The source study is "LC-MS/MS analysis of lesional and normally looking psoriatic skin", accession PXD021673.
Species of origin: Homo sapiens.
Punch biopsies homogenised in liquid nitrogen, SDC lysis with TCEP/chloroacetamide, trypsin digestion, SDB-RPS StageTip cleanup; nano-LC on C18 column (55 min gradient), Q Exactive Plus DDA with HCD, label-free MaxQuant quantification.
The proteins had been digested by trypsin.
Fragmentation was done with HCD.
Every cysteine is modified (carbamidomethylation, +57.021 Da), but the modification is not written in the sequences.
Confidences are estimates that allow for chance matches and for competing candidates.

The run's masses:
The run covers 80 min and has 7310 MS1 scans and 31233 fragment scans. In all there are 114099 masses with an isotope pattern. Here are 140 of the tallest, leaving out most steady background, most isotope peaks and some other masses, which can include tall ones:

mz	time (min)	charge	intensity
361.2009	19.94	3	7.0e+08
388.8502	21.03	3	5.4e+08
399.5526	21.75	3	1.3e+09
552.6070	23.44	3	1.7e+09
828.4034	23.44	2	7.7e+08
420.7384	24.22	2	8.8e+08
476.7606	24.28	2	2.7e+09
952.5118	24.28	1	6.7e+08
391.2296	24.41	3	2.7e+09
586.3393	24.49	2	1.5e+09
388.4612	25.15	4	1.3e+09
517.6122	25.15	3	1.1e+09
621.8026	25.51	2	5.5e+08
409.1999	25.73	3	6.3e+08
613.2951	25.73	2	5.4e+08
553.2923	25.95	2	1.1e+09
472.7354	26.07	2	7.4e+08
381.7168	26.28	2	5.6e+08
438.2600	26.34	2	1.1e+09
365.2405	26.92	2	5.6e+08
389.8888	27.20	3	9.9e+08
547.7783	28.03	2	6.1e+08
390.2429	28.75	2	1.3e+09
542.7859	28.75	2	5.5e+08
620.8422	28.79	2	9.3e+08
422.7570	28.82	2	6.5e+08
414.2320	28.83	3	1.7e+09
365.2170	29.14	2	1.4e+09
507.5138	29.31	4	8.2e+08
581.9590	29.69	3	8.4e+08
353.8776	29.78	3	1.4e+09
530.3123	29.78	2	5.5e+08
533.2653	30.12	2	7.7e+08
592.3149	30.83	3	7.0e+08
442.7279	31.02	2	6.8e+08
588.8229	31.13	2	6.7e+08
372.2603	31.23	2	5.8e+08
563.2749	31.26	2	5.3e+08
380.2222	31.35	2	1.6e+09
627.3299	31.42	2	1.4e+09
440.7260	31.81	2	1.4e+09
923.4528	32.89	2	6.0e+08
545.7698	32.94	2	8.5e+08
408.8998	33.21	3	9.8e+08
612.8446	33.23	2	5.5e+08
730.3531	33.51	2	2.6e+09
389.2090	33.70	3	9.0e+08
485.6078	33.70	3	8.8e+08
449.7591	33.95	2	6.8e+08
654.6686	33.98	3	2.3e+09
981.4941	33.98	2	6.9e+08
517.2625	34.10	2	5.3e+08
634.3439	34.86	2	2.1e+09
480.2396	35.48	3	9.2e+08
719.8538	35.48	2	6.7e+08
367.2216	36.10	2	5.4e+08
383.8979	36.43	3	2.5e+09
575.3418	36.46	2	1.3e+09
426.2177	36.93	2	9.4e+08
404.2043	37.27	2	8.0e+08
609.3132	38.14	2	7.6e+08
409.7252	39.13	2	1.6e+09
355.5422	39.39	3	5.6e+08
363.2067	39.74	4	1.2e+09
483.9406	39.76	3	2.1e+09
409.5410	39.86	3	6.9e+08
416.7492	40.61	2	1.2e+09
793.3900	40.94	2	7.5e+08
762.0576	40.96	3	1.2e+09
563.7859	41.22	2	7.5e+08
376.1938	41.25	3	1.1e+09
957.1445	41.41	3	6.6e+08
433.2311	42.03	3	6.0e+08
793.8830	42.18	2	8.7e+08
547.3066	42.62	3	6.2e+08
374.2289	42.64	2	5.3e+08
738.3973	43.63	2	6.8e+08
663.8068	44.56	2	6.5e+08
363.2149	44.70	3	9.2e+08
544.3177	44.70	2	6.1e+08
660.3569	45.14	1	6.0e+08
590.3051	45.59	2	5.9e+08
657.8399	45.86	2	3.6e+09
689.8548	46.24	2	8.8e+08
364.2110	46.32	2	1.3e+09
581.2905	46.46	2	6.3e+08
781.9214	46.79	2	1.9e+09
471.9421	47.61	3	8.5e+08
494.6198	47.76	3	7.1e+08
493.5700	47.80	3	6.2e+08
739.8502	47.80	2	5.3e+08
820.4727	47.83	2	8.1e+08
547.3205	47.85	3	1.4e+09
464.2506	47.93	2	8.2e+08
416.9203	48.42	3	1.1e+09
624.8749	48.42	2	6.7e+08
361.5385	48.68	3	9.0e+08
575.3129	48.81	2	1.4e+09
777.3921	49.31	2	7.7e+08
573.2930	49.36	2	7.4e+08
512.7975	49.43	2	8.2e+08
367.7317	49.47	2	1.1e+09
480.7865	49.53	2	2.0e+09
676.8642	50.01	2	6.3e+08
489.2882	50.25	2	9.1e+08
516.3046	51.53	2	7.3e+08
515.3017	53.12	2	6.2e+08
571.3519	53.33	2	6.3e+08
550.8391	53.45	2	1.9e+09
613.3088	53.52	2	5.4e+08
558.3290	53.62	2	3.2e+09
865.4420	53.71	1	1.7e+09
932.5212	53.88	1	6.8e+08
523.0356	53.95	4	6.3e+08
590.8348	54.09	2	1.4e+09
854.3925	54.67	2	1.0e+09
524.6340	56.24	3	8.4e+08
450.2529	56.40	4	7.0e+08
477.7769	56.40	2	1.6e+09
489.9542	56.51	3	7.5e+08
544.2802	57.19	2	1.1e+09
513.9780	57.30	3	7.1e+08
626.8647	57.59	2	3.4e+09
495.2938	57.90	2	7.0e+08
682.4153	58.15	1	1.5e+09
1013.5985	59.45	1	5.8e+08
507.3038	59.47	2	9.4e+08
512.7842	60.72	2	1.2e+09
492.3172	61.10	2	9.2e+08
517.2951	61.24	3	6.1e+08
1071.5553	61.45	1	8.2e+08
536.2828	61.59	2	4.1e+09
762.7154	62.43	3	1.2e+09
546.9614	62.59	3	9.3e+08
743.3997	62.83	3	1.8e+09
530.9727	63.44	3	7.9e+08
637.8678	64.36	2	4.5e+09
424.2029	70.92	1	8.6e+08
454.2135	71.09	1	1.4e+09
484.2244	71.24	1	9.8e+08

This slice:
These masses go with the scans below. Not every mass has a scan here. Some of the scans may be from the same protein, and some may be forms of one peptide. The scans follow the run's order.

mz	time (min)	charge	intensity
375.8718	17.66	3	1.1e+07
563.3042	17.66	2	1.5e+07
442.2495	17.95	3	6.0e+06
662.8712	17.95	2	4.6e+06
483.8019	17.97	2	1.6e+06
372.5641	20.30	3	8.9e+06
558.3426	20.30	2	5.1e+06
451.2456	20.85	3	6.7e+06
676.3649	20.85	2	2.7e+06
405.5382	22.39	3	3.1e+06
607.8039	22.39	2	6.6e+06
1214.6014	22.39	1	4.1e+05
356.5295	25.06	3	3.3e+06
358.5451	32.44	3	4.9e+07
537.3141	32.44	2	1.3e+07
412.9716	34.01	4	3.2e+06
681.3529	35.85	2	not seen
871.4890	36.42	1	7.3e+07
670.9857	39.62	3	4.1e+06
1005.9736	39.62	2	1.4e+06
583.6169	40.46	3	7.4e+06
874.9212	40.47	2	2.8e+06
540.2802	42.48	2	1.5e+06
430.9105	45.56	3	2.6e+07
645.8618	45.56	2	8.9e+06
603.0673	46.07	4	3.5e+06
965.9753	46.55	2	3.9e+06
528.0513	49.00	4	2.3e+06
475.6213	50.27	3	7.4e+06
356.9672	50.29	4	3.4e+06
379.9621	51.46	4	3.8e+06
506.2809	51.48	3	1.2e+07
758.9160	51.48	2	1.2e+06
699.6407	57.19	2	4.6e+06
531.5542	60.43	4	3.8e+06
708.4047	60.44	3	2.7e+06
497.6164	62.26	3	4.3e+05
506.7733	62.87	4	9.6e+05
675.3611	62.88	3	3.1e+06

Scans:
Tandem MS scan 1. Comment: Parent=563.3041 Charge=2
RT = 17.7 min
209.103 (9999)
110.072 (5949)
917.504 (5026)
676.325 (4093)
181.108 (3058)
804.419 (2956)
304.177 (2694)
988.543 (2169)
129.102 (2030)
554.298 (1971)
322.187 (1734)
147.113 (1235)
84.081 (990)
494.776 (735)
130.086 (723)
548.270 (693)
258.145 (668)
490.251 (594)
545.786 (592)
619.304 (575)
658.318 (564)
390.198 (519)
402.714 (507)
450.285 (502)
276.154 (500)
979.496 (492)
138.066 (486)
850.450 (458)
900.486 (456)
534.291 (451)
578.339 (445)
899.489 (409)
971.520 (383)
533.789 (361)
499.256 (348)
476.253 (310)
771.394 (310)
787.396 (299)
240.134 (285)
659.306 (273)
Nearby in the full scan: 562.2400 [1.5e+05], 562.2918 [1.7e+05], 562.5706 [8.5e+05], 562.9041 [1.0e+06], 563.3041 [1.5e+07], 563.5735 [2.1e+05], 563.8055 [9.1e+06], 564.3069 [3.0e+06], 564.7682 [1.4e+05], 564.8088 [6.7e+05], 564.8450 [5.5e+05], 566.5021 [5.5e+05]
Assignment: HALKGAGTNEK, almost certain, 99%
Source protein: Annexin A5 (ANXA5, P08758)
Matched peaks:
mz,ion
84.081,Imm-K-NH3
110.072,Imm-H
129.102,y1-H2O
130.086,y1-NH3
147.113,y1
181.108,a2
209.103,b2
258.145,y2-H2O
276.154,y2
304.177,b3-H2O
322.187,b3
390.198,y3
402.714,y8^2
450.285,b4
490.251,b10^2
494.776,y10^2
548.270,y5
554.298,parent-H2O^2
578.339,b6
619.304,y6
658.318,y7-H2O
676.325,y7
787.396,y8-NH3
804.419,y8
850.450,b9
899.489,y9-H2O
900.486,y9-NH3
917.504,y9
971.520,y10-NH3
979.496,b10
988.543,y10

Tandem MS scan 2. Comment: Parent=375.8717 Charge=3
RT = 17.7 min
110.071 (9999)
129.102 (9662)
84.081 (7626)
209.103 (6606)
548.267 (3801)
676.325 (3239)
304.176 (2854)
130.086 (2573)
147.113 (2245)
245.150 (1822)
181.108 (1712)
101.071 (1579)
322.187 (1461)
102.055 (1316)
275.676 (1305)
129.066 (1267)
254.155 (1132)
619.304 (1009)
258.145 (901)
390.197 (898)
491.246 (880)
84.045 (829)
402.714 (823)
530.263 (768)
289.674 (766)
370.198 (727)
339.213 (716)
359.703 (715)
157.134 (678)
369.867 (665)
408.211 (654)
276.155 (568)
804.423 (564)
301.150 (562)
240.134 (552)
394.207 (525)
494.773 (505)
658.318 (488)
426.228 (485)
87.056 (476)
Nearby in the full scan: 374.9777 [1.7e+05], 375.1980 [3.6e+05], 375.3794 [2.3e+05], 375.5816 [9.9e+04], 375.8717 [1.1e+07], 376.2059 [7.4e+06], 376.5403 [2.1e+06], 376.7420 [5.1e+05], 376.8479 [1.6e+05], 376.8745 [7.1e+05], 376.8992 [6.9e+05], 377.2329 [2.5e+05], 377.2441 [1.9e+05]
The same neutral mass as scan 1, in a different charge state and at about the same time. The peaks in common include scan 1's y2, y3, y5, y6, y7, y8, y8^2 and y10^2.
Assignment: HALKGAGTNEK, almost certain, 99%
Source protein: Annexin A5 (ANXA5, P08758)
Matched peaks:
mz,ion
84.045,Imm-E-H2O
84.081,Imm-K-NH3
87.056,Imm-N
101.071,internal GA-CO
102.055,Imm-E
110.071,Imm-H
129.066,internal GA
129.102,y1-H2O
130.086,y1-NH3
147.113,y1
181.108,a2
209.103,b2
245.150,b5-H2O^2
254.155,b5^2
258.145,y2-H2O
276.155,y2
289.674,b6^2
301.150,y6-H2O^2
304.176,b3-H2O
322.187,b3
359.703,b8-H2O^2
369.867,parent-H2O^3
370.198,parent-NH3^3
390.197,y3
402.714,y8^2
491.246,y4
494.773,y10^2
548.267,y5
619.304,y6
658.318,y7-H2O
676.325,y7
804.423,y8

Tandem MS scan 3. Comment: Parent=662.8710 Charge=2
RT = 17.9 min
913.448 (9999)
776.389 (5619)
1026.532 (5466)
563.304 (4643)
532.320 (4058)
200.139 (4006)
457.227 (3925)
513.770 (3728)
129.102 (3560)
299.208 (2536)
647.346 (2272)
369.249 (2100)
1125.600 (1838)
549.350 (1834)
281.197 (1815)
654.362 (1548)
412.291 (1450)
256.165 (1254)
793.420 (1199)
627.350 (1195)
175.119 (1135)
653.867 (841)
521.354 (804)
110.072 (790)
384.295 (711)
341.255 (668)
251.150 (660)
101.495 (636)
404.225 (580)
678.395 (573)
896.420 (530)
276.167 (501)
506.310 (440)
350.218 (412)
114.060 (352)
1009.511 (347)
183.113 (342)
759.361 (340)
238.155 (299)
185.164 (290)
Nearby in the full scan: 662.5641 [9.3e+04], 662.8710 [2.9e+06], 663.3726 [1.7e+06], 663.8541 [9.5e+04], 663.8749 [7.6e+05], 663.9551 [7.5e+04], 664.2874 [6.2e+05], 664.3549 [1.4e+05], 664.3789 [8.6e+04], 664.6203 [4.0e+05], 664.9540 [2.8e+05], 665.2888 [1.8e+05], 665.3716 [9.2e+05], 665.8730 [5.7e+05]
Assignment: AKVLHEDKQTR, almost certain, 99%
Source protein: Tripartite motif-containing protein 29 (TRIM29, Q14134)
Matched peaks:
mz,ion
110.072,Imm-H
175.119,y1
183.113,b2-NH3
200.139,b2
251.150,internal LH
276.167,y2
281.197,b3-H2O
299.208,b3
341.255,internal KVL
350.218,internal VLH
384.295,a4
404.225,y3
412.291,b4
457.227,y7^2
513.770,y8^2
521.354,a5
532.320,y4
549.350,b5
563.304,y9^2
627.350,y10^2
647.346,y5
653.867,parent-H2O^2
654.362,parent-NH3^2
678.395,b6
759.361,y6-NH3
776.389,y6
793.420,b7
896.420,y7-NH3
913.448,y7
1009.511,y8-NH3
1026.532,y8
1125.600,y9

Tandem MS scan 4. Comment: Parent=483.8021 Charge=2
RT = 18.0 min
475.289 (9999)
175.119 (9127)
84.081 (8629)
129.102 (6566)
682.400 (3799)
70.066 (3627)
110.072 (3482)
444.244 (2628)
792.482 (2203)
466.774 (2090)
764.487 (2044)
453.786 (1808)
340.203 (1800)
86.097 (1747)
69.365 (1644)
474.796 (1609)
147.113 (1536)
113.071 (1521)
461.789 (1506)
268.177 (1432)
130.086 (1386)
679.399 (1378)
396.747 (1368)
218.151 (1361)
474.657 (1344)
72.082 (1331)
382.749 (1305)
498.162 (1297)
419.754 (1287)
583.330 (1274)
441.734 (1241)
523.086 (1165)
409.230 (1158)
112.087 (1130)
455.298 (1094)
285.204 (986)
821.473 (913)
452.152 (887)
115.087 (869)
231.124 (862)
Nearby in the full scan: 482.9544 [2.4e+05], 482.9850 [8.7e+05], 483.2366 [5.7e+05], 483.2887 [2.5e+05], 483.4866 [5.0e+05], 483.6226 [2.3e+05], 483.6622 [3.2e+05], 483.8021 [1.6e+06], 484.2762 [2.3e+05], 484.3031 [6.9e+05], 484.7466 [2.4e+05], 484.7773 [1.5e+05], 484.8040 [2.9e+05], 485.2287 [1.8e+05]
Assignment: KRVGTHIR, almost certain, 99%
Source protein: Large ribosomal subunit protein eL36 (RPL36, Q9Y3U8)
Matched peaks:
mz,ion
72.082,Imm-V
84.081,Imm-K-NH3
86.097,Imm-L/I
110.072,Imm-H
112.087,Imm-R-NH3
175.119,y1
268.177,b2-NH3
285.204,b2
340.203,b6^2
396.747,b7^2
419.754,y7^2
474.796,parent-H2O^2
475.289,parent-NH3^2
583.330,y5
679.399,b6
682.400,y6
764.487,a7
792.482,b7
821.473,y7-NH3

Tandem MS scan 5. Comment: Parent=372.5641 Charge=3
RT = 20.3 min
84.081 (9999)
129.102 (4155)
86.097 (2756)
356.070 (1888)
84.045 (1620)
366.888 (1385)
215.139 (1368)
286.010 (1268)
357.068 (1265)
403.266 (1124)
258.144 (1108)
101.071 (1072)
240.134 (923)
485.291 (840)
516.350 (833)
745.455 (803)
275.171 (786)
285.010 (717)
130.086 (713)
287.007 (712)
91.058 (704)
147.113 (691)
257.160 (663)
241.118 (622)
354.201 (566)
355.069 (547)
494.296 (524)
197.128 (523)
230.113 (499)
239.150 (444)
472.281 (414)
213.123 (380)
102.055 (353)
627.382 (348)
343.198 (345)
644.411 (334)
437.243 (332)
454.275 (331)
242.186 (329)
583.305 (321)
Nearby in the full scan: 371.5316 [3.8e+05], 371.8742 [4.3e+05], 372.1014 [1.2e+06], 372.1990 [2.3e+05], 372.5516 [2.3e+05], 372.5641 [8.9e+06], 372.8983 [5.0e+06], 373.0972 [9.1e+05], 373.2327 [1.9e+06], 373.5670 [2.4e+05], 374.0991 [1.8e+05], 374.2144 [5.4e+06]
Assignment: KELTQIKQK, almost certain, 99%
Source protein: Heterogeneous nuclear ribonucleoproteins C1/C2 (HNRNPC, P07910)
Matched peaks:
mz,ion
84.045,Imm-E-H2O
84.081,Imm-K-NH3
86.097,Imm-L/I
101.071,Imm-Q
102.055,Imm-E
129.102,y1-H2O
130.086,y1-NH3
147.113,y1
240.134,b2-H2O
241.118,b2-NH3
257.160,y2-H2O
258.144,b2
275.171,y2
343.198,internal LTQ
354.201,b3-NH3
366.888,parent-NH3^3
403.266,y3
472.281,b4
485.291,b8^2
494.296,y8^2
516.350,y4
583.305,b5-NH3
627.382,y5-NH3
644.411,y5
745.455,y6

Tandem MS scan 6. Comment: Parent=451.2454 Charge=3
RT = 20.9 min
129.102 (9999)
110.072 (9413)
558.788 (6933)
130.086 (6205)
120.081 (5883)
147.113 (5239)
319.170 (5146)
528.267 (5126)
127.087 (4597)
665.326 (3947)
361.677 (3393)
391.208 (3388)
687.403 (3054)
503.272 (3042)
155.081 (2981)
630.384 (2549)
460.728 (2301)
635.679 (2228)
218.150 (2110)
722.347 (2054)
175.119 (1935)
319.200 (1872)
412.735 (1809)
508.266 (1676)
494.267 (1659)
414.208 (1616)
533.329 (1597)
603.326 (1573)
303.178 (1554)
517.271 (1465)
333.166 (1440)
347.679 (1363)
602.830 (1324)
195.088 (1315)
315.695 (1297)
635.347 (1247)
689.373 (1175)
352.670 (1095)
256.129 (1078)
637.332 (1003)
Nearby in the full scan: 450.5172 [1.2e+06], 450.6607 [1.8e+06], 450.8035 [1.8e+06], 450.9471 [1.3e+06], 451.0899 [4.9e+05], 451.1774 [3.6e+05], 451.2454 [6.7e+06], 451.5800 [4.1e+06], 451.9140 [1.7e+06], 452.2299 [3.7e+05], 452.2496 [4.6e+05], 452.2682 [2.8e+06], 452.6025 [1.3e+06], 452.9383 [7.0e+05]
Assignment: FSRHHGPTITAK, almost certain, 99%
Source protein: Protein AMBP (AMBP, P02760)
Matched peaks:
mz,ion
110.072,Imm-H
120.081,Imm-F
127.087,internal GP-CO
129.102,y1-H2O
130.086,y1-NH3
147.113,y1
155.081,internal GP
195.088,internal HG
218.150,y2
256.129,internal GPT
315.695,y6^2
319.200,y3
333.166,b5^2
352.670,b6-H2O^2
361.677,b6^2
391.208,b3
412.735,y8^2
460.728,b8^2
508.266,b9-H2O^2
517.271,b9^2
528.267,b4
533.329,y5
558.788,b10-H2O^2
602.830,y11^2
603.326,y11^2 isotope
630.384,y6
637.332,a5
665.326,b5
687.403,y7
722.347,b6

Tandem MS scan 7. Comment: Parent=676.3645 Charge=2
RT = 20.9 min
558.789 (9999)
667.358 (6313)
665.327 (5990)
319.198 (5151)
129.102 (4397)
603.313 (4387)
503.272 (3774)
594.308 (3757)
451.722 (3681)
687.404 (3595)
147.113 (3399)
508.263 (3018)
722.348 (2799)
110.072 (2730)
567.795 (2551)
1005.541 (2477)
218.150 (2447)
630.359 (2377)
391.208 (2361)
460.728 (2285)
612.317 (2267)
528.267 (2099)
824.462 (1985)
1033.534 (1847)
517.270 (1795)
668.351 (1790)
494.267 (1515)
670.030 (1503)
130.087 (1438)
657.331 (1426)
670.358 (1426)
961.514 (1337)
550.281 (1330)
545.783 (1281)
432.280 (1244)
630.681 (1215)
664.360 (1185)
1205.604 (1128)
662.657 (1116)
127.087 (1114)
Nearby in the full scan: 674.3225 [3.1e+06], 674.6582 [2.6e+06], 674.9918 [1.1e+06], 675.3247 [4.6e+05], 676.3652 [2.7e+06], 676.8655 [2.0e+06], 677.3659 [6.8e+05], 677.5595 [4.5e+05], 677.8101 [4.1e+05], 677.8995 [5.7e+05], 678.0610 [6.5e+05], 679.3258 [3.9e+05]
Same neutral mass as scan 6, at another charge and at about the same time. The peaks in common include scan 6's b5, b6, b8^2, b9^2, y1, y2, y3 and y7.
Assignment: FSRHHGPTITAK, almost certain, 99%
Source protein: Protein AMBP (AMBP, P02760)
Matched peaks:
mz,ion
110.072,Imm-H
129.102,y1-H2O
130.087,y1-NH3
147.113,y1
218.150,y2
319.198,y3
391.208,b3
432.280,y4
451.722,b8-H2O^2
460.728,b8^2
508.263,b9-H2O^2
517.270,b9^2
528.267,b4
558.789,b10-H2O^2
567.795,b10^2
594.308,b11-H2O^2
603.313,b11^2
665.327,b5
667.358,parent-H2O^2
687.404,y7
722.348,b6
824.462,y8
961.514,y9
1005.541,a9
1033.534,b9

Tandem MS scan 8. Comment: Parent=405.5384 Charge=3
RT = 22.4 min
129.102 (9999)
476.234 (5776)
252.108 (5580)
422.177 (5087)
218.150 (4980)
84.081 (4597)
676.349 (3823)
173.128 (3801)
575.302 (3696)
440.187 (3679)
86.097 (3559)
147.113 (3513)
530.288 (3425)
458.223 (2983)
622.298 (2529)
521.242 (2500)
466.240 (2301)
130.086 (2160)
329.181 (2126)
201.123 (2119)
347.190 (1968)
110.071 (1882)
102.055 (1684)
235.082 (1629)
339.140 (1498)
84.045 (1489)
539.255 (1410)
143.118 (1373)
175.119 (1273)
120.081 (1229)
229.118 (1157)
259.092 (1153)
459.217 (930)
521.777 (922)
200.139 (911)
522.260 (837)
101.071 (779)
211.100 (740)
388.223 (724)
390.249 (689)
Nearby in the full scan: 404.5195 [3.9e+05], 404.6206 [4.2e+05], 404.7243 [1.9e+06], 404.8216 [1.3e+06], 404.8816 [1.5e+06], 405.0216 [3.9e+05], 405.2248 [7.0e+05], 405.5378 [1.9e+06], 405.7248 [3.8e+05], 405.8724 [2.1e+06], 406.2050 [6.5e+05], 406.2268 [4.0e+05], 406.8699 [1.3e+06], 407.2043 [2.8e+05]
Assignment: NHSTVTVEEAK, almost certain, 99%
Source protein: Tripartite motif-containing protein 29 (TRIM29, Q14134)
Matched peaks:
mz,ion
84.045,Imm-E-H2O
84.081,Imm-K-NH3
102.055,Imm-E
110.071,Imm-H
129.102,y1-H2O
130.086,y1-NH3
147.113,y1
200.139,y2-H2O
201.123,y2-NH3
218.150,y2
229.118,internal VE
235.082,b2-NH3
252.108,b2
259.092,internal EE
329.181,y3-H2O
339.140,b3
347.190,y3
422.177,b4-H2O
440.187,b4
458.223,y4-H2O
476.234,y4
521.242,b5-H2O
539.255,b5
575.302,y5
622.298,b6-H2O
676.349,y6

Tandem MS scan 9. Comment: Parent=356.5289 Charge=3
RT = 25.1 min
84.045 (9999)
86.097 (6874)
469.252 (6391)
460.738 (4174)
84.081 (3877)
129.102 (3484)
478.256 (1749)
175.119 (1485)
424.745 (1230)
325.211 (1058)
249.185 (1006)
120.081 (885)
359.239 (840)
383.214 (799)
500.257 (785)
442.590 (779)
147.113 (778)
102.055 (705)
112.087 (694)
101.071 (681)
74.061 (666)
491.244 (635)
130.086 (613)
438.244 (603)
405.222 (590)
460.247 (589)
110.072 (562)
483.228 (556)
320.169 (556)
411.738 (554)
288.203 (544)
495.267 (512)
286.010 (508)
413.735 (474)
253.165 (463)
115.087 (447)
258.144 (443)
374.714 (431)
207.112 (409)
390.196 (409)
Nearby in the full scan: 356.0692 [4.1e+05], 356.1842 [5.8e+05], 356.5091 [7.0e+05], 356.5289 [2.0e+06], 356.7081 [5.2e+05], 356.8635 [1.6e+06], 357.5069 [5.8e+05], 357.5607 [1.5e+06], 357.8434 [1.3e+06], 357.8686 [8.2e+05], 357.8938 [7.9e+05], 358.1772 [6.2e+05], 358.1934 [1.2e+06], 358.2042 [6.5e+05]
Assignment: IKSFTTNEK, highly likely, 90%
Source protein: Tripartite motif-containing protein 29 (TRIM29, Q14134)
Matched peaks:
mz,ion
74.061,y1^2
84.045,Imm-E-H2O
84.081,Imm-K-NH3
86.097,Imm-L/I
102.055,Imm-E
120.081,Imm-F
129.102,y1-H2O
130.086,y1-NH3
147.113,y1
258.144,y2-H2O
390.196,y3
491.244,y4

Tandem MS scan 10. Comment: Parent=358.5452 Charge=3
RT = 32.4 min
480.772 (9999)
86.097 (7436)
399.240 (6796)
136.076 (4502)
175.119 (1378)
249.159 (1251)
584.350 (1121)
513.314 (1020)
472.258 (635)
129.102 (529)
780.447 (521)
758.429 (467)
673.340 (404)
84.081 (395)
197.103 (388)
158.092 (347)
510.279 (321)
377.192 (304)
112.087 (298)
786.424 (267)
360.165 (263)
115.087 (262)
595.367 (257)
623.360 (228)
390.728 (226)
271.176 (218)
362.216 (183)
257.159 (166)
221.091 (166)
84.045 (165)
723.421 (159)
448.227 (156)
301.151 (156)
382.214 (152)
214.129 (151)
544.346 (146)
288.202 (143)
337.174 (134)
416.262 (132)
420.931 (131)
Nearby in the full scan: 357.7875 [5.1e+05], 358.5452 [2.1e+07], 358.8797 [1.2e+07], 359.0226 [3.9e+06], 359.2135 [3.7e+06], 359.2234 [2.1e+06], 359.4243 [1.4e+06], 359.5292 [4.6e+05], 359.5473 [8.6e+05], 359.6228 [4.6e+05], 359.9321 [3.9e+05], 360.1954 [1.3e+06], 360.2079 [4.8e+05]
Assignment: LYGRAPQLR, almost certain, 99%
Source protein: Protein AMBP (AMBP, P02760)
Matched peaks:
mz,ion
84.045,Imm-Q-NH3
86.097,Imm-L/I
112.087,Imm-R-NH3
136.076,Imm-Y
158.092,y1-NH3
175.119,y1
214.129,internal GR
221.091,internal YG
249.159,a2
257.159,y4^2
271.176,y2-NH3
288.202,y2
362.216,y6-NH3^2
377.192,internal YGR
390.728,y7-NH3^2
399.240,y7^2
416.262,y3
448.227,internal YGRA
480.772,y8^2
513.314,y4
584.350,y5
723.421,y6-NH3
758.429,a7
780.447,y7-NH3
786.424,b7

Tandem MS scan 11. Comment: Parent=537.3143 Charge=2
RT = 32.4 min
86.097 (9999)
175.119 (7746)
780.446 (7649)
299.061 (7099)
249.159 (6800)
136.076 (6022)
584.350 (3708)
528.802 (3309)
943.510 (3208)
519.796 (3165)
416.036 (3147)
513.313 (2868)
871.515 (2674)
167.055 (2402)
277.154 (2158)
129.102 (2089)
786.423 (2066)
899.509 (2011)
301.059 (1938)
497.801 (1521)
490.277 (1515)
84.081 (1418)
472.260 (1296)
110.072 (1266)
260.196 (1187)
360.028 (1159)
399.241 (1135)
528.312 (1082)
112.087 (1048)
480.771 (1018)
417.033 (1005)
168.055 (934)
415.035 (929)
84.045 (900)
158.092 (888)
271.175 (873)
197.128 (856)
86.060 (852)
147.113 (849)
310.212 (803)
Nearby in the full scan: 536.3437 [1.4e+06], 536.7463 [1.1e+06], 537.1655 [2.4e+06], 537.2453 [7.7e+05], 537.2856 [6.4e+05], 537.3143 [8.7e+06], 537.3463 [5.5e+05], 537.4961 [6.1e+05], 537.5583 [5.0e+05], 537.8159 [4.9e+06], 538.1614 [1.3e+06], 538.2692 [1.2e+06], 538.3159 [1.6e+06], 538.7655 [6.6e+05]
Same neutral mass as scan 10, in a different charge state and at about the same time. The peaks in common include scan 10's b7, y1, y4, y5, y7^2 and y8^2.
Assignment: LYGRAPQLR, almost certain, 99%
Source protein: Protein AMBP (AMBP, P02760)
Matched peaks:
mz,ion
84.045,Imm-Q-NH3
86.097,Imm-L/I
112.087,Imm-R-NH3
136.076,Imm-Y
158.092,y1-NH3
175.119,y1
249.159,a2
271.175,y2-NH3
277.154,b2
399.241,y7^2
480.771,y8^2
490.277,b4
513.313,y4
528.312,parent-H2O^2
528.802,parent-NH3^2
584.350,y5
780.446,y7-NH3
786.423,b7
871.515,a8
899.509,b8
943.510,y8-NH3

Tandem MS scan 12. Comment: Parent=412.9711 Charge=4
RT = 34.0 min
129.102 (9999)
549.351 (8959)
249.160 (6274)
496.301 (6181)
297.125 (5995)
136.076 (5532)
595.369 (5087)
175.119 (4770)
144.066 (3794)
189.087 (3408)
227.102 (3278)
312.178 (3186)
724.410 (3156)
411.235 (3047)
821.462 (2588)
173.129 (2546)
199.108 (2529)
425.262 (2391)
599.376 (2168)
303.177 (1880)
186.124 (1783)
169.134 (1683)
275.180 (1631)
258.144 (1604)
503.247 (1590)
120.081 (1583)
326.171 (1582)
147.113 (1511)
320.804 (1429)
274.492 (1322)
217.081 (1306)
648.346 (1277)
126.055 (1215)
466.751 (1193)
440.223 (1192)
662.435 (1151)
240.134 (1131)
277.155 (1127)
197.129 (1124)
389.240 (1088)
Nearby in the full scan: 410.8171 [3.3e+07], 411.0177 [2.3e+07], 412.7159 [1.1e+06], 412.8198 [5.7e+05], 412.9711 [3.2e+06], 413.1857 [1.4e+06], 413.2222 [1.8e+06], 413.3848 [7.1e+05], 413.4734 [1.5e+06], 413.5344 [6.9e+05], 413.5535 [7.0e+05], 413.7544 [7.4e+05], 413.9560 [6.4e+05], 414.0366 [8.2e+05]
Assignment: DTGKTPVEPEVAIHR, almost certain, 99%
Source protein: Small ribosomal subunit protein uS10 (RPS20, P60866)
Matched peaks:
mz,ion
175.119,y1
189.087,a2
217.081,b2
274.492,y7^3
312.178,y2
326.171,internal PVE
411.235,y7^2
425.262,y3
466.751,y8-H2O^2
496.301,y4
503.247,b5
595.369,y5
724.410,y6
821.462,y7

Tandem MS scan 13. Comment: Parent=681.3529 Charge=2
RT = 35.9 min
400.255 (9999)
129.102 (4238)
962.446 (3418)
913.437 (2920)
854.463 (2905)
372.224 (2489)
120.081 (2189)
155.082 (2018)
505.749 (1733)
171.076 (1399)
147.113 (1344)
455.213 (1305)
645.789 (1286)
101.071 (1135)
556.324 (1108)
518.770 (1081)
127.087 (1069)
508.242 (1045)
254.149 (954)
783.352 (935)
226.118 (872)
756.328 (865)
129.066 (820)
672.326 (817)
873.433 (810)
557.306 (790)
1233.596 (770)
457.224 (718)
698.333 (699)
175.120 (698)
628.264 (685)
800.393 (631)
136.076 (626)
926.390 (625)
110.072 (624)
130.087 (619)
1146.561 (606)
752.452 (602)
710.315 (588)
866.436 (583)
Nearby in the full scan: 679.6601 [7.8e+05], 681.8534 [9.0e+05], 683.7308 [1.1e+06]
Assignment: KSYEPLEDPGVK, highly likely, 90%
Source protein: Transaldolase (TALDO1, P37837)
Matched peaks:
mz,ion
129.102,y1-H2O
130.087,y1-NH3
136.076,Imm-Y
147.113,y1
254.149,internal PGV
400.255,y4
455.213,internal PLED
508.242,b4
854.463,y8
962.446,b8
1146.561,y10
1233.596,y11

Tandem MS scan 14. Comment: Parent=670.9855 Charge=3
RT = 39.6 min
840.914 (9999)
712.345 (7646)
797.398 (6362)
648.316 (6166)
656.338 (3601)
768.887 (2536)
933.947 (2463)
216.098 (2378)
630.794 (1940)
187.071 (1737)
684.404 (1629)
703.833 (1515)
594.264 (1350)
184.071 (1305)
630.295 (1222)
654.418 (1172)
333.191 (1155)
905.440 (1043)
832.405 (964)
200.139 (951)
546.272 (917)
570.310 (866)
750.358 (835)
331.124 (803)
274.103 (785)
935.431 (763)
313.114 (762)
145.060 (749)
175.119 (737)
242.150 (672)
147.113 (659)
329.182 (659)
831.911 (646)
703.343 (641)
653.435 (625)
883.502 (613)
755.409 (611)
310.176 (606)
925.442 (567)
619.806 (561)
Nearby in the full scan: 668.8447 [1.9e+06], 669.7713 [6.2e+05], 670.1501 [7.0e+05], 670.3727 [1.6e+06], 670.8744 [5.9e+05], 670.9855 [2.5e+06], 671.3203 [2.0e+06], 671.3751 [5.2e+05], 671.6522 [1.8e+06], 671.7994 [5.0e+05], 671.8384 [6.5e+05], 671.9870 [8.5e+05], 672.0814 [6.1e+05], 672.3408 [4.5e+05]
Assignment: GSGESGIQGFRGQGVSSNMR, almost certain, 99%
Source protein: Isoform 5 of Dermokine (DMKN, Q6E0U4-5)
Matched peaks:
mz,ion
145.060,b2
175.119,y1
184.071,b3-H2O
187.071,internal GE
242.150,internal IQ
274.103,internal SGE
313.114,b4-H2O
331.124,b4
546.272,y10^2
594.264,y5
619.806,y11^2
648.316,y12^2
703.343,y13-H2O^2
703.833,y13-NH3^2
712.345,y13^2
750.358,y7
768.887,y14^2
797.398,y15^2
831.911,y16-H2O^2
832.405,y16-NH3^2
840.914,y16^2
905.440,y17^2
933.947,y18^2
935.431,y9
Probably co-isolated: SQLQKVPPEWK (2+, m/z 670.37): y1 147.113, b2 216.098, b3 329.182, y2 333.191, y5 656.338, b6 684.404, y6 755.409, y7 883.502

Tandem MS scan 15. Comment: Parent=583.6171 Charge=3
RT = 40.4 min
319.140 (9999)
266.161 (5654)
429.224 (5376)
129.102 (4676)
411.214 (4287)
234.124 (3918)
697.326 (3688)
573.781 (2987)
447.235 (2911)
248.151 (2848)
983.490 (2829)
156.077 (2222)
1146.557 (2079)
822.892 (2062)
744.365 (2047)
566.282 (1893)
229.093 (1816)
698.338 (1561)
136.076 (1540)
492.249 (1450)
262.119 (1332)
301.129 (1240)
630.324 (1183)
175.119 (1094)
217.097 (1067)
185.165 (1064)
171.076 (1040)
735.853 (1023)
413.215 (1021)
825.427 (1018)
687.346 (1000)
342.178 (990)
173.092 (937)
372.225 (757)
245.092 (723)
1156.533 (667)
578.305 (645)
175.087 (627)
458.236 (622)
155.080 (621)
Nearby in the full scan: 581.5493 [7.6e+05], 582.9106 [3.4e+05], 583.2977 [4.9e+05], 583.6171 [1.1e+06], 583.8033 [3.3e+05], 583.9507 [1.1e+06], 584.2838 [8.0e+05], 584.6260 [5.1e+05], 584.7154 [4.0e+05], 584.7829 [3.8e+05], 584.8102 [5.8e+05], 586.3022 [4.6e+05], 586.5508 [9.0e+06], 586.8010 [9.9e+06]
Assignment: NFNNLYGTKGNYTSR, almost certain, 99%
Source protein: Tripartite motif-containing protein 29 (TRIM29, Q14134)
Matched peaks:
mz,ion
136.076,Imm-Y
175.119,y1
234.124,a2
245.092,b2-NH3
262.119,b2
342.178,internal NNL
413.215,y7^2
492.249,y9^2
573.781,y10^2
630.324,y11^2
687.346,y12^2
697.326,y6
735.853,y13-NH3^2
744.365,y13^2
825.427,y7
983.490,y9
1146.557,y10

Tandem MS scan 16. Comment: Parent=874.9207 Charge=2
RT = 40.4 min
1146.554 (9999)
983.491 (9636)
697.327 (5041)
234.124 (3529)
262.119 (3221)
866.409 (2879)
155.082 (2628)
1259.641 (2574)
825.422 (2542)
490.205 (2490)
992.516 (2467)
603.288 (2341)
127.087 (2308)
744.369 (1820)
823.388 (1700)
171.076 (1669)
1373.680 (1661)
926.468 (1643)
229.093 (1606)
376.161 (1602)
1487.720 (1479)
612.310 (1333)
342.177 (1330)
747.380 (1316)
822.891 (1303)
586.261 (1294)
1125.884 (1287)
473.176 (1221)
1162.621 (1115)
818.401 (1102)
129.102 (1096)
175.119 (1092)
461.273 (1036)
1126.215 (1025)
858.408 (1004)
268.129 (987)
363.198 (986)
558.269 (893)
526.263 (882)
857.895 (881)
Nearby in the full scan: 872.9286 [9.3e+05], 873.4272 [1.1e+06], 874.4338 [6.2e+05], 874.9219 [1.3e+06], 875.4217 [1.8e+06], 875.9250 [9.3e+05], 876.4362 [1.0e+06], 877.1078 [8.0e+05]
Same neutral mass as scan 15, at another charge and at about the same time. The peaks in common include that scan's b2, y1, y6, y7, y9, y10 and y13^2.
Assignment: NFNNLYGTKGNYTSR, almost certain, 99%
Source protein: Tripartite motif-containing protein 29 (TRIM29, Q14134)
Matched peaks:
mz,ion
175.119,y1
229.093,internal NN
234.124,a2
262.119,b2
342.177,internal NNL
363.198,y3
376.161,b3
473.176,b4-NH3
490.205,b4
526.263,y4
586.261,b5-NH3
603.288,b5
697.327,y6
744.369,y13^2
825.422,y7
866.409,parent-NH3^2
926.468,y8
983.491,y9
1146.554,y10
1259.641,y11
1373.680,y12

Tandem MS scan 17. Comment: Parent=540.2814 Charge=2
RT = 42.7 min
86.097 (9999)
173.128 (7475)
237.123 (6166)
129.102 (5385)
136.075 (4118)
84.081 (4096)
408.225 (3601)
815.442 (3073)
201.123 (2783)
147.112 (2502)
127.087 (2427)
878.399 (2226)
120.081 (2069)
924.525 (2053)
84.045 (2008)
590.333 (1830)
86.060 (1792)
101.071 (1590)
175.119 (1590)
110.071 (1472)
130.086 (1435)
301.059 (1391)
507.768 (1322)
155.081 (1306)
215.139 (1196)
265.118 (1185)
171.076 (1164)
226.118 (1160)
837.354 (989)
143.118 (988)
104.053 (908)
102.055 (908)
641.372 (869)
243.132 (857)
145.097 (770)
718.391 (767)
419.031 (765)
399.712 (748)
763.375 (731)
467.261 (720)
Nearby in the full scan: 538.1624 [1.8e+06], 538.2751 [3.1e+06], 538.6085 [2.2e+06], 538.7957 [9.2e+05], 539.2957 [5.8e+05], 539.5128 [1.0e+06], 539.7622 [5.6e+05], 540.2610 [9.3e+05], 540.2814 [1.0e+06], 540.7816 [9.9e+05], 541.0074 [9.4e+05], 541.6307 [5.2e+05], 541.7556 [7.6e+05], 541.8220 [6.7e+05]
Assignment: TYPQGLAMAK, highly likely, 85%
Source protein: Ras-related C3 botulinum toxin substrate 1 (RAC1, P63000)
Matched peaks:
mz,ion
84.045,Imm-Q-NH3
84.081,Imm-K-NH3
86.097,Imm-L/I
101.071,Imm-Q
104.053,Imm-M
129.102,y1-H2O
130.086,y1-NH3
136.075,Imm-Y
147.112,y1
201.123,y2-NH3
226.118,internal PQ
237.123,a2
265.118,b2
399.712,y8-NH3^2
408.225,y8^2
467.261,internal PQGLA
590.333,y6
718.391,y7
815.442,y8

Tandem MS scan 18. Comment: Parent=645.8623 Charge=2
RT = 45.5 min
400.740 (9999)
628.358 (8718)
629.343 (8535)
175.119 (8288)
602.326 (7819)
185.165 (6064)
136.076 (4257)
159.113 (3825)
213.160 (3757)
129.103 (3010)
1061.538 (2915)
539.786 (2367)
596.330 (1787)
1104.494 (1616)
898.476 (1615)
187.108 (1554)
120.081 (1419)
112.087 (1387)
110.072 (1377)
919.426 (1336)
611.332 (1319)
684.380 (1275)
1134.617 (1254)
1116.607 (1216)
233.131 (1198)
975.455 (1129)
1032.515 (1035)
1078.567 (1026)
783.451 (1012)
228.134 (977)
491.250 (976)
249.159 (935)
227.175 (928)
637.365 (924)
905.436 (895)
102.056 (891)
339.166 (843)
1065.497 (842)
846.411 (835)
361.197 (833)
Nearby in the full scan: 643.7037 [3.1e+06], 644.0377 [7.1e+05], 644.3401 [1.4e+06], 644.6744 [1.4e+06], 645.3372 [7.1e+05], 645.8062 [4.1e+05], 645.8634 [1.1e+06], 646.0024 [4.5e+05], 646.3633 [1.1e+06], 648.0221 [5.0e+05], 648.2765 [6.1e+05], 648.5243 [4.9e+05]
Assignment: VLYDVQELRR, more likely than not, 80%
Source protein: Annexin A4 (ANXA4, P09525), if the peptide is right
Matched peaks:
mz,ion
102.056,Imm-E
112.087,Imm-R-NH3
136.076,Imm-Y
175.119,y1
185.165,a2
213.160,b2
228.134,internal VQ
400.740,y6^2
491.250,b4
539.786,y8^2
596.330,y9^2
684.380,y5-NH3
783.451,y6-NH3
898.476,y7-NH3
1061.538,y8-NH3
1078.567,y8
1116.607,b9

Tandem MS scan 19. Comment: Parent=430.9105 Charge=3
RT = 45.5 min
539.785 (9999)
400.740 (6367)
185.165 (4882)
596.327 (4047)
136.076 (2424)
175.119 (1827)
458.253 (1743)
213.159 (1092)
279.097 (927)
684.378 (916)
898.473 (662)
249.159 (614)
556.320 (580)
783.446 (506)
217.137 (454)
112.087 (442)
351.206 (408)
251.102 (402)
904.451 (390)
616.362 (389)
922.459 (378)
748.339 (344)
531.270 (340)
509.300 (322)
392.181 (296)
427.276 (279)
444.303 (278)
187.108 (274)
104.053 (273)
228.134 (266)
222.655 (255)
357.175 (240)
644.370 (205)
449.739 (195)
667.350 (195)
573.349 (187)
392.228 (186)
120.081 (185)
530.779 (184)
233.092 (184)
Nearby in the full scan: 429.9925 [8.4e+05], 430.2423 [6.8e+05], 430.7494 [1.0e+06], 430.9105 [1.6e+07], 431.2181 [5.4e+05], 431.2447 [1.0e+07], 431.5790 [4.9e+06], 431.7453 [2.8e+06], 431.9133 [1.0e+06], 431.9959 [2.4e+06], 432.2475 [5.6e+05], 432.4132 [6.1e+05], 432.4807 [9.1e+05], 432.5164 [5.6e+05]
Assignment: VLYDVQELRR, almost certain, 99%
Source protein: Annexin A4 (ANXA4, P09525)
Matched peaks:
mz,ion
112.087,Imm-R-NH3
136.076,Imm-Y
175.119,y1
185.165,a2
213.159,b2
222.655,y3^2
228.134,internal VQ
251.102,internal YD-CO
279.097,internal YD
351.206,y5^2
357.175,internal VQE
392.181,internal LYD
392.228,y6-NH3^2
400.740,y6^2
427.276,y3-NH3
444.303,y3
449.739,y7-NH3^2
458.253,y7^2
530.779,y8-H2O^2
531.270,y8-NH3^2
539.785,y8^2
556.320,y4-NH3
573.349,y4
596.327,y9^2
684.378,y5-NH3
783.446,y6-NH3
898.473,y7-NH3

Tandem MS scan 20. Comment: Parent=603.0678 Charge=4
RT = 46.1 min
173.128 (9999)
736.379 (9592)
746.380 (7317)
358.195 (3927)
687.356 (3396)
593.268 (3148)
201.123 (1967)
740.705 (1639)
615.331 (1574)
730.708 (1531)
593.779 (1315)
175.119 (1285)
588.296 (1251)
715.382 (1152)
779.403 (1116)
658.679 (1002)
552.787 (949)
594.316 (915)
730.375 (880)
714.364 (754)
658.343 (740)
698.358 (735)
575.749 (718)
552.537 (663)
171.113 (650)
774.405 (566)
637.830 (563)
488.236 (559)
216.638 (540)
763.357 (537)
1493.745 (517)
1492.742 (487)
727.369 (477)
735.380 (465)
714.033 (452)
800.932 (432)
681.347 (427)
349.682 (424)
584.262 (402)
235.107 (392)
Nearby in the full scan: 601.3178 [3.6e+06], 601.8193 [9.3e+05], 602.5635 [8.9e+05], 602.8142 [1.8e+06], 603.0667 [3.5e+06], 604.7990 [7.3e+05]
Assignment: SIFSESRKPTVSIMEPGETRR with an M+2 precursor, almost certain, 99%
Source protein: Tripartite motif-containing protein 29 (TRIM29, Q14134)
Matched peaks:
mz,ion
173.128,a2
175.119,y1
201.123,b2
216.638,y3^2
235.107,internal FS
349.682,y6-NH3^2
358.195,y6^2
488.236,y8^2
552.537,y19^4
552.787,y19^4 isotope
588.296,y10^2
615.331,y16^3
637.830,y11^2
658.343,y17^3
658.679,y17^3 isotope
687.356,y18^3
698.358,y6-NH3
715.382,y6
736.379,y19^3
800.932,y14^2

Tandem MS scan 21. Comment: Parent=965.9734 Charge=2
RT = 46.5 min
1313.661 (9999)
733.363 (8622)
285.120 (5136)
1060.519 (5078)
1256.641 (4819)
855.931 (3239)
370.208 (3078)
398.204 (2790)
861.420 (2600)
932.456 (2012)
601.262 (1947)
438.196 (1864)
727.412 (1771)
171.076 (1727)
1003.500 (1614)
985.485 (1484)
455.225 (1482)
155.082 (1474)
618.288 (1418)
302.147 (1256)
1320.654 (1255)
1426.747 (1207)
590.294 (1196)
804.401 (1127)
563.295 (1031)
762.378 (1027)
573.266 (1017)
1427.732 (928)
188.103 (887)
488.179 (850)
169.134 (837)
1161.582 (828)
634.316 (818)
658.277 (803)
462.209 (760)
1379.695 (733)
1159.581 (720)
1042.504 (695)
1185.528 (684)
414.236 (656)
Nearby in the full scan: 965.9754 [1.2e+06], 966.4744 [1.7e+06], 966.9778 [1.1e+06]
Assignment: unassigned

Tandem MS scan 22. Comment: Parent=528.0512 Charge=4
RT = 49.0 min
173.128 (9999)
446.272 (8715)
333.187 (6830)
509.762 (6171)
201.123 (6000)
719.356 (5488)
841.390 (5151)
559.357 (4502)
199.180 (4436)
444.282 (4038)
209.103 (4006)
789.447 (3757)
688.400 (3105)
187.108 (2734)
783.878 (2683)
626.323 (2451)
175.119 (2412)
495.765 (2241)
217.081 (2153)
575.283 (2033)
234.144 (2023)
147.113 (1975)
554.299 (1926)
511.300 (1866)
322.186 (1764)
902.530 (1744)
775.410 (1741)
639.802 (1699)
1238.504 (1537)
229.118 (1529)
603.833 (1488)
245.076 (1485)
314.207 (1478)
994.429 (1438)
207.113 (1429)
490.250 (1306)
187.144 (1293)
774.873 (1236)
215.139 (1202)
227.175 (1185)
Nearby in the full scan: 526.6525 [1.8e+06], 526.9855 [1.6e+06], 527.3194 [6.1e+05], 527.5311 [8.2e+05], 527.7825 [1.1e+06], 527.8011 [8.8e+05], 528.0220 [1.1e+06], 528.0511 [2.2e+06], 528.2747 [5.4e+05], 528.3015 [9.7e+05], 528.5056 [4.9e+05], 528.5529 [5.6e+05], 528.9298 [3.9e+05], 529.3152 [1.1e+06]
Assignment: HALKGAGTNEKVLTEIIASR with an M+1 precursor, almost certain, 99%
Source protein: Annexin A5 (ANXA5, P08758)
Matched peaks:
mz,ion
175.119,y1
209.103,b2
314.207,internal VLT
322.186,b3
333.187,y3
446.272,y4
490.250,b10^2
554.299,b11^2
559.357,y5
603.833,b12^2
688.400,y6
789.447,y7
902.530,y8

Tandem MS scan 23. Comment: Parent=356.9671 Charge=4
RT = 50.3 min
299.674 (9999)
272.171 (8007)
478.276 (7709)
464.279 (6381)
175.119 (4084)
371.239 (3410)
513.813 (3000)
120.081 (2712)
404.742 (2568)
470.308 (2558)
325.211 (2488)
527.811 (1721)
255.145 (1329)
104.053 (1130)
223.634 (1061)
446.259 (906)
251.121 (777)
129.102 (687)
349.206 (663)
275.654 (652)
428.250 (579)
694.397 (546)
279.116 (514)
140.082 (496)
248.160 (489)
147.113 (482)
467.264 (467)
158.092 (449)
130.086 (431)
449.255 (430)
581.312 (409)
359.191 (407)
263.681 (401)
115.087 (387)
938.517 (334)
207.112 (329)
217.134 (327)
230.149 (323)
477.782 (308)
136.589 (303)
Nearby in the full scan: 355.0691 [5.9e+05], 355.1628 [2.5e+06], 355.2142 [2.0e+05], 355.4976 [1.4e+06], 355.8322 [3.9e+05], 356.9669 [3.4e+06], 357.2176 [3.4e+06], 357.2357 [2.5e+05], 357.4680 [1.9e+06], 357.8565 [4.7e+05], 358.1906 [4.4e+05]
Assignment: LRRGDLPFVVPR, almost certain, 99%
Source protein: Myosin-9 (MYH9, P35579)
Matched peaks:
mz,ion
120.081,Imm-F
136.589,y2^2
158.092,y1-NH3
175.119,y1
255.145,y2-NH3
272.171,y2
299.674,b5^2
349.206,y6-NH3^2
371.239,y3
404.742,b7^2
470.308,y4
478.276,b8^2
527.811,b9^2
581.312,b5-NH3
694.397,b6-NH3
938.517,b8-NH3

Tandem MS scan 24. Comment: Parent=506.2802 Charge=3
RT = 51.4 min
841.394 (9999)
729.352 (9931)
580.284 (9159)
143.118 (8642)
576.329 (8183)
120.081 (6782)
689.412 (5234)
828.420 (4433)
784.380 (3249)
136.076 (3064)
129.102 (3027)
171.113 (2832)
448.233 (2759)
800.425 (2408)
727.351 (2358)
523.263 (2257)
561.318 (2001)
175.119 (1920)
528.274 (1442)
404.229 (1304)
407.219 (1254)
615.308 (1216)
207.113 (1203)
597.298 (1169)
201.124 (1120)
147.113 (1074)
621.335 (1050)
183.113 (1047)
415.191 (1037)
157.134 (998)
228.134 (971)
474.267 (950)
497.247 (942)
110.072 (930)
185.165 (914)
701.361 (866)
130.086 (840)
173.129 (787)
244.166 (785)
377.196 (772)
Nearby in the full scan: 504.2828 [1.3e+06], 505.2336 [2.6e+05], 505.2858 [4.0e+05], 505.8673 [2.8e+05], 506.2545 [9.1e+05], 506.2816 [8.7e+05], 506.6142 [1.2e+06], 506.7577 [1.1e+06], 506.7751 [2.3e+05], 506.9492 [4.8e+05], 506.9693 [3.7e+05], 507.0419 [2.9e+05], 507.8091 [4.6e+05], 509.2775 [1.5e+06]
Assignment: REELSNVLAAMRK, almost certain, 99%
Source protein: Large ribosomal subunit protein eL36 (RPL36, Q9Y3U8)
Matched peaks:
mz,ion
129.102,y1-H2O
130.086,y1-NH3
147.113,y1
415.191,b3
528.274,b4
576.329,y5
597.298,b5-H2O
615.308,b5
689.412,y6
701.361,a6
729.352,b6
800.425,a7
828.420,b7

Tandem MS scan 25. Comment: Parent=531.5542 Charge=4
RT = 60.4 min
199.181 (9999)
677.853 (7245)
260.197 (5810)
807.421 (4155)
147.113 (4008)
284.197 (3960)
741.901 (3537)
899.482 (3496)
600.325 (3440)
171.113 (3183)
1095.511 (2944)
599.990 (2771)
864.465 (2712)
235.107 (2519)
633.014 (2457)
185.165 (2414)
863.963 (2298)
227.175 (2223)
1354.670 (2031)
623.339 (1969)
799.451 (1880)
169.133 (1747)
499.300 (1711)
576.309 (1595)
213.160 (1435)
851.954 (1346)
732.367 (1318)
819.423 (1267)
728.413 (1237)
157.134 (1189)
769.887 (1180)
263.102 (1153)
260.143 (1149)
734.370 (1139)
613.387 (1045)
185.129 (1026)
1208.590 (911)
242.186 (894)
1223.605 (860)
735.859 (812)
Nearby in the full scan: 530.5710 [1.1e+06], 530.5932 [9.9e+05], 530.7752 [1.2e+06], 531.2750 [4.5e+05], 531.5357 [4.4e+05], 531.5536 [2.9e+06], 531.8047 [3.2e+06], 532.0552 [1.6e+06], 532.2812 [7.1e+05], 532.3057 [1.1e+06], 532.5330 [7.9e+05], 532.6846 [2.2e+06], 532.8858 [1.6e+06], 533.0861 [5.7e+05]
Assignment: LIVALMKPSRLYDAYELK, almost certain, 99%
Source protein: Annexin A5 (ANXA5, P08758)
Matched peaks:
mz,ion
147.113,y1
157.134,internal AL-CO
171.113,internal VA
185.129,internal AL
185.165,internal IV-CO
199.181,a2
213.160,internal IV
227.175,b2
235.107,internal AY
242.186,y2-H2O
260.143,internal MK
260.197,y2
284.197,internal IVA
576.309,y14^3
599.990,y15^3
600.325,y15^3 isotope
623.339,y5
633.014,y16^3
677.853,y11^2
732.367,internal PSRLYD
741.901,y12^2
807.421,y13^2
863.963,y14^2
864.465,y14^2 isotope
899.482,y15^2

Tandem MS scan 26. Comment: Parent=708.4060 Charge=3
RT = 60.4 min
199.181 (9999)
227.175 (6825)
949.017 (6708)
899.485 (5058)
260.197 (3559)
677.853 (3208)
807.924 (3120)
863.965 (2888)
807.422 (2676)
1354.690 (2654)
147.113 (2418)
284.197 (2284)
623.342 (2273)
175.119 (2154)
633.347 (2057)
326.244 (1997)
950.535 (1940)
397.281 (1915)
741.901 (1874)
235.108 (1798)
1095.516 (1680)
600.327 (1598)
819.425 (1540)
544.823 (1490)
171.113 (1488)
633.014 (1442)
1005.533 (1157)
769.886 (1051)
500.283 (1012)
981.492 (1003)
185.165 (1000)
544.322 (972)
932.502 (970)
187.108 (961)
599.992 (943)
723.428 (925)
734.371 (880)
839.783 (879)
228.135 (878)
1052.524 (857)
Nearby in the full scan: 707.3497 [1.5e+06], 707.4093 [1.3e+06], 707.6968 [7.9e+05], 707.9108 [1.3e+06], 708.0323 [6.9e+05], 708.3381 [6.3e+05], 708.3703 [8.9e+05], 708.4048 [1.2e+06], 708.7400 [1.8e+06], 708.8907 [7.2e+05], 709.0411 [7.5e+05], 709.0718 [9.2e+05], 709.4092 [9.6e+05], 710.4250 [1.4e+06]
Same neutral mass as scan 25, in a different charge state and at about the same time. Shared peaks include that scan's y5, y11^2, y12^2, y13^2, y14^2, y15^2, y15^3 and y16^3.
Assignment: LIVALMKPSRLYDAYELK, almost certain, 99%
Source protein: Annexin A5 (ANXA5, P08758)
Matched peaks:
mz,ion
147.113,y1
171.113,internal VA
199.181,a2
227.175,b2
235.108,internal AY
260.197,y2
284.197,internal IVA
326.244,b3
397.281,b4
599.992,y15^3
600.327,y15^3 isotope
623.342,y5
633.014,y16^3
633.347,y16^3 isotope
677.853,y11^2
741.901,y12^2
807.422,y13^2
807.924,y13^2 isotope
863.965,y14^2
899.485,y15^2
932.502,b16^2
949.017,y16^2
1354.690,y11

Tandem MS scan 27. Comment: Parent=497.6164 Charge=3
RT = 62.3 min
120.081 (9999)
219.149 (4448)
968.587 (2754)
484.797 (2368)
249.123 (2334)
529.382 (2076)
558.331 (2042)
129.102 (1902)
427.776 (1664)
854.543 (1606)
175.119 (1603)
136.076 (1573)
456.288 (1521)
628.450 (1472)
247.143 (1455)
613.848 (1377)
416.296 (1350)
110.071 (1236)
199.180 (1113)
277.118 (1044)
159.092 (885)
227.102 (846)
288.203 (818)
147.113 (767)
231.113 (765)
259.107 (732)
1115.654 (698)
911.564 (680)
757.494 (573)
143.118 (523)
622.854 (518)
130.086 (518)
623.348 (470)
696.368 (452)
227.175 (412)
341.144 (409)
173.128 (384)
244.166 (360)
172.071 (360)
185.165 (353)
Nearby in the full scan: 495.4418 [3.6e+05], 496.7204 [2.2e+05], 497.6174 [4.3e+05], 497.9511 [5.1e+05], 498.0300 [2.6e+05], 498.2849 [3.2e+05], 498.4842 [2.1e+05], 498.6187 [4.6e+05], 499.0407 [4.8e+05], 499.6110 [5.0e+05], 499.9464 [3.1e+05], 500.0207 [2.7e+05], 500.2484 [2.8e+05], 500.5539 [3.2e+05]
Assignment: VFEFGGPEVLKLR, almost certain, 99%
Source protein: Quinone oxidoreductase (CRYZ, Q08257)
Matched peaks:
mz,ion
120.081,Imm-F
175.119,y1
219.149,a2
227.102,internal PE
247.143,b2
249.123,internal FE-CO
259.107,internal FE-H2O
277.118,internal FE
288.203,y2
341.144,internal GGPE
416.296,y3
427.776,y7^2
456.288,y8^2
484.797,y9^2
529.382,y4
558.331,y10^2
613.848,y11-H2O^2
622.854,y11^2
628.450,y5
757.494,y6
854.543,y7
911.564,y8
968.587,y9
1115.654,y10

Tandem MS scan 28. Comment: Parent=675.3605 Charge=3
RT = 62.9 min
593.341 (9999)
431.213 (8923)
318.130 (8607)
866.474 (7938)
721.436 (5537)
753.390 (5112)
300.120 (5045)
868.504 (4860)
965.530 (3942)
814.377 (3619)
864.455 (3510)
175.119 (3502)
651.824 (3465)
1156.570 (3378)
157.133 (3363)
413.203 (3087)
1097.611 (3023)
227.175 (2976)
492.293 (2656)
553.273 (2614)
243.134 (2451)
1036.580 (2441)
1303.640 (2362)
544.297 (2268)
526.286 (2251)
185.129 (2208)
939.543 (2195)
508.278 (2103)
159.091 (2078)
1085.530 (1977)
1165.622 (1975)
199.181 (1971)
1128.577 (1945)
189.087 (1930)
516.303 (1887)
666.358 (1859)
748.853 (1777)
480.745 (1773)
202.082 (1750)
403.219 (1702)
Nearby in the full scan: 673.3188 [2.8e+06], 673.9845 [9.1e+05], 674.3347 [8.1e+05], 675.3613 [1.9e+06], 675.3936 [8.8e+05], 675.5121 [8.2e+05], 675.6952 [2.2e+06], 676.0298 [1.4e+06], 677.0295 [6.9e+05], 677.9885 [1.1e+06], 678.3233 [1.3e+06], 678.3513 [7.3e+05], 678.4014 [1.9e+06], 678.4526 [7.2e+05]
Assignment: SNAQRQEISAAFKTLFGR, almost certain, 99%
Source protein: Annexin A5 (ANXA5, P08758)
Matched peaks:
mz,ion
175.119,y1
202.082,b2
492.293,y4
593.341,y5
721.436,y6
814.377,b7
868.504,y7
939.543,y8
1085.530,b10
1097.611,y10
1128.577,a11
1156.570,b11
1303.640,b12

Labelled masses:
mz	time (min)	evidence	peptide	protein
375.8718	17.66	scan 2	HALKGAGTNEK	ANXA5
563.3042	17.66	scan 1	HALKGAGTNEK	ANXA5
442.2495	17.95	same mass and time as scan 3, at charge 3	AKVLHEDKQTR	TRIM29
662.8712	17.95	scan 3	AKVLHEDKQTR	TRIM29
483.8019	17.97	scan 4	KRVGTHIR	RPL36
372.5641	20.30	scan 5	KELTQIKQK	HNRNPC
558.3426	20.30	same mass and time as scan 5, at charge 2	KELTQIKQK	HNRNPC
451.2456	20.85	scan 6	FSRHHGPTITAK	AMBP
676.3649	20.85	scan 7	FSRHHGPTITAK	AMBP
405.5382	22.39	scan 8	NHSTVTVEEAK	TRIM29
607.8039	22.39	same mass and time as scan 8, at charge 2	NHSTVTVEEAK	TRIM29
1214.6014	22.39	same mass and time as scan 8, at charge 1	NHSTVTVEEAK	TRIM29
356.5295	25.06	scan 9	IKSFTTNEK	TRIM29
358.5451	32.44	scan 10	LYGRAPQLR	AMBP
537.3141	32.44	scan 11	LYGRAPQLR	AMBP
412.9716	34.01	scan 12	DTGKTPVEPEVAIHR	RPS20
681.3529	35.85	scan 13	KSYEPLEDPGVK	TALDO1
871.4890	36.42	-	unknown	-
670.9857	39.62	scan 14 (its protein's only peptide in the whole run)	GSGESGIQGFRGQGVSSNMR	DMKN (rests on one peptide)
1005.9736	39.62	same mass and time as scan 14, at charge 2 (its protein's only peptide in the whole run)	GSGESGIQGFRGQGVSSNMR	DMKN (rests on one peptide)
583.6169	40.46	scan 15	NFNNLYGTKGNYTSR	TRIM29
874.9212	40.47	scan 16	NFNNLYGTKGNYTSR	TRIM29
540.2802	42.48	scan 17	TYPQGLAMAK	RAC1
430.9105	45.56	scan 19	VLYDVQELRR	ANXA4
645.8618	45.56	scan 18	VLYDVQELRR (uncertain)	ANXA4, if the peptide is right
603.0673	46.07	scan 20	SIFSESRKPTVSIMEPGETRR with an M+2 precursor	TRIM29
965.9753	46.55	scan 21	unknown	-
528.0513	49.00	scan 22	HALKGAGTNEKVLTEIIASR with an M+1 precursor	ANXA5
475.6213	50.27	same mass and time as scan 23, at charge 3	LRRGDLPFVVPR	MYH9
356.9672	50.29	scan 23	LRRGDLPFVVPR	MYH9
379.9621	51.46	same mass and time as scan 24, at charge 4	REELSNVLAAMRK	RPL36
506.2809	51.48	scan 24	REELSNVLAAMRK	RPL36
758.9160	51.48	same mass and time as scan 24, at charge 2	REELSNVLAAMRK	RPL36
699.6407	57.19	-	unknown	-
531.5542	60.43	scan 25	LIVALMKPSRLYDAYELK	ANXA5
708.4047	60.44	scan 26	LIVALMKPSRLYDAYELK	ANXA5
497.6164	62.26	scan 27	VFEFGGPEVLKLR	CRYZ
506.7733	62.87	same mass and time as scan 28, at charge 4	SNAQRQEISAAFKTLFGR	ANXA5
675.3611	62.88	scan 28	SNAQRQEISAAFKTLFGR	ANXA5

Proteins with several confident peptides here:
- Scans 1, 2, 22, 25, 26 and 28: 4 peptides of Annexin A5 (ANXA5, P08758). These scans cover residues 46-63 and 80-117 of its 320 residues.
- Scans 3, 8, 9, 15, 16 and 20: 5 peptides of Tripartite motif-containing protein 29 (TRIM29, Q14134). These scans cover residues 130-150, 254-264, 299-307, 354-364 and 501-515 of its 588 residues.
- Scans 4 and 24: 2 peptides of Large ribosomal subunit protein eL36 (RPL36, Q9Y3U8). These scans cover residues 75-82 and 87-99 of its 105 residues.
- Scans 6, 7, 10 and 11: 2 peptides of Protein AMBP (AMBP, P02760). These scans cover residues 138-158 of its 352 residues.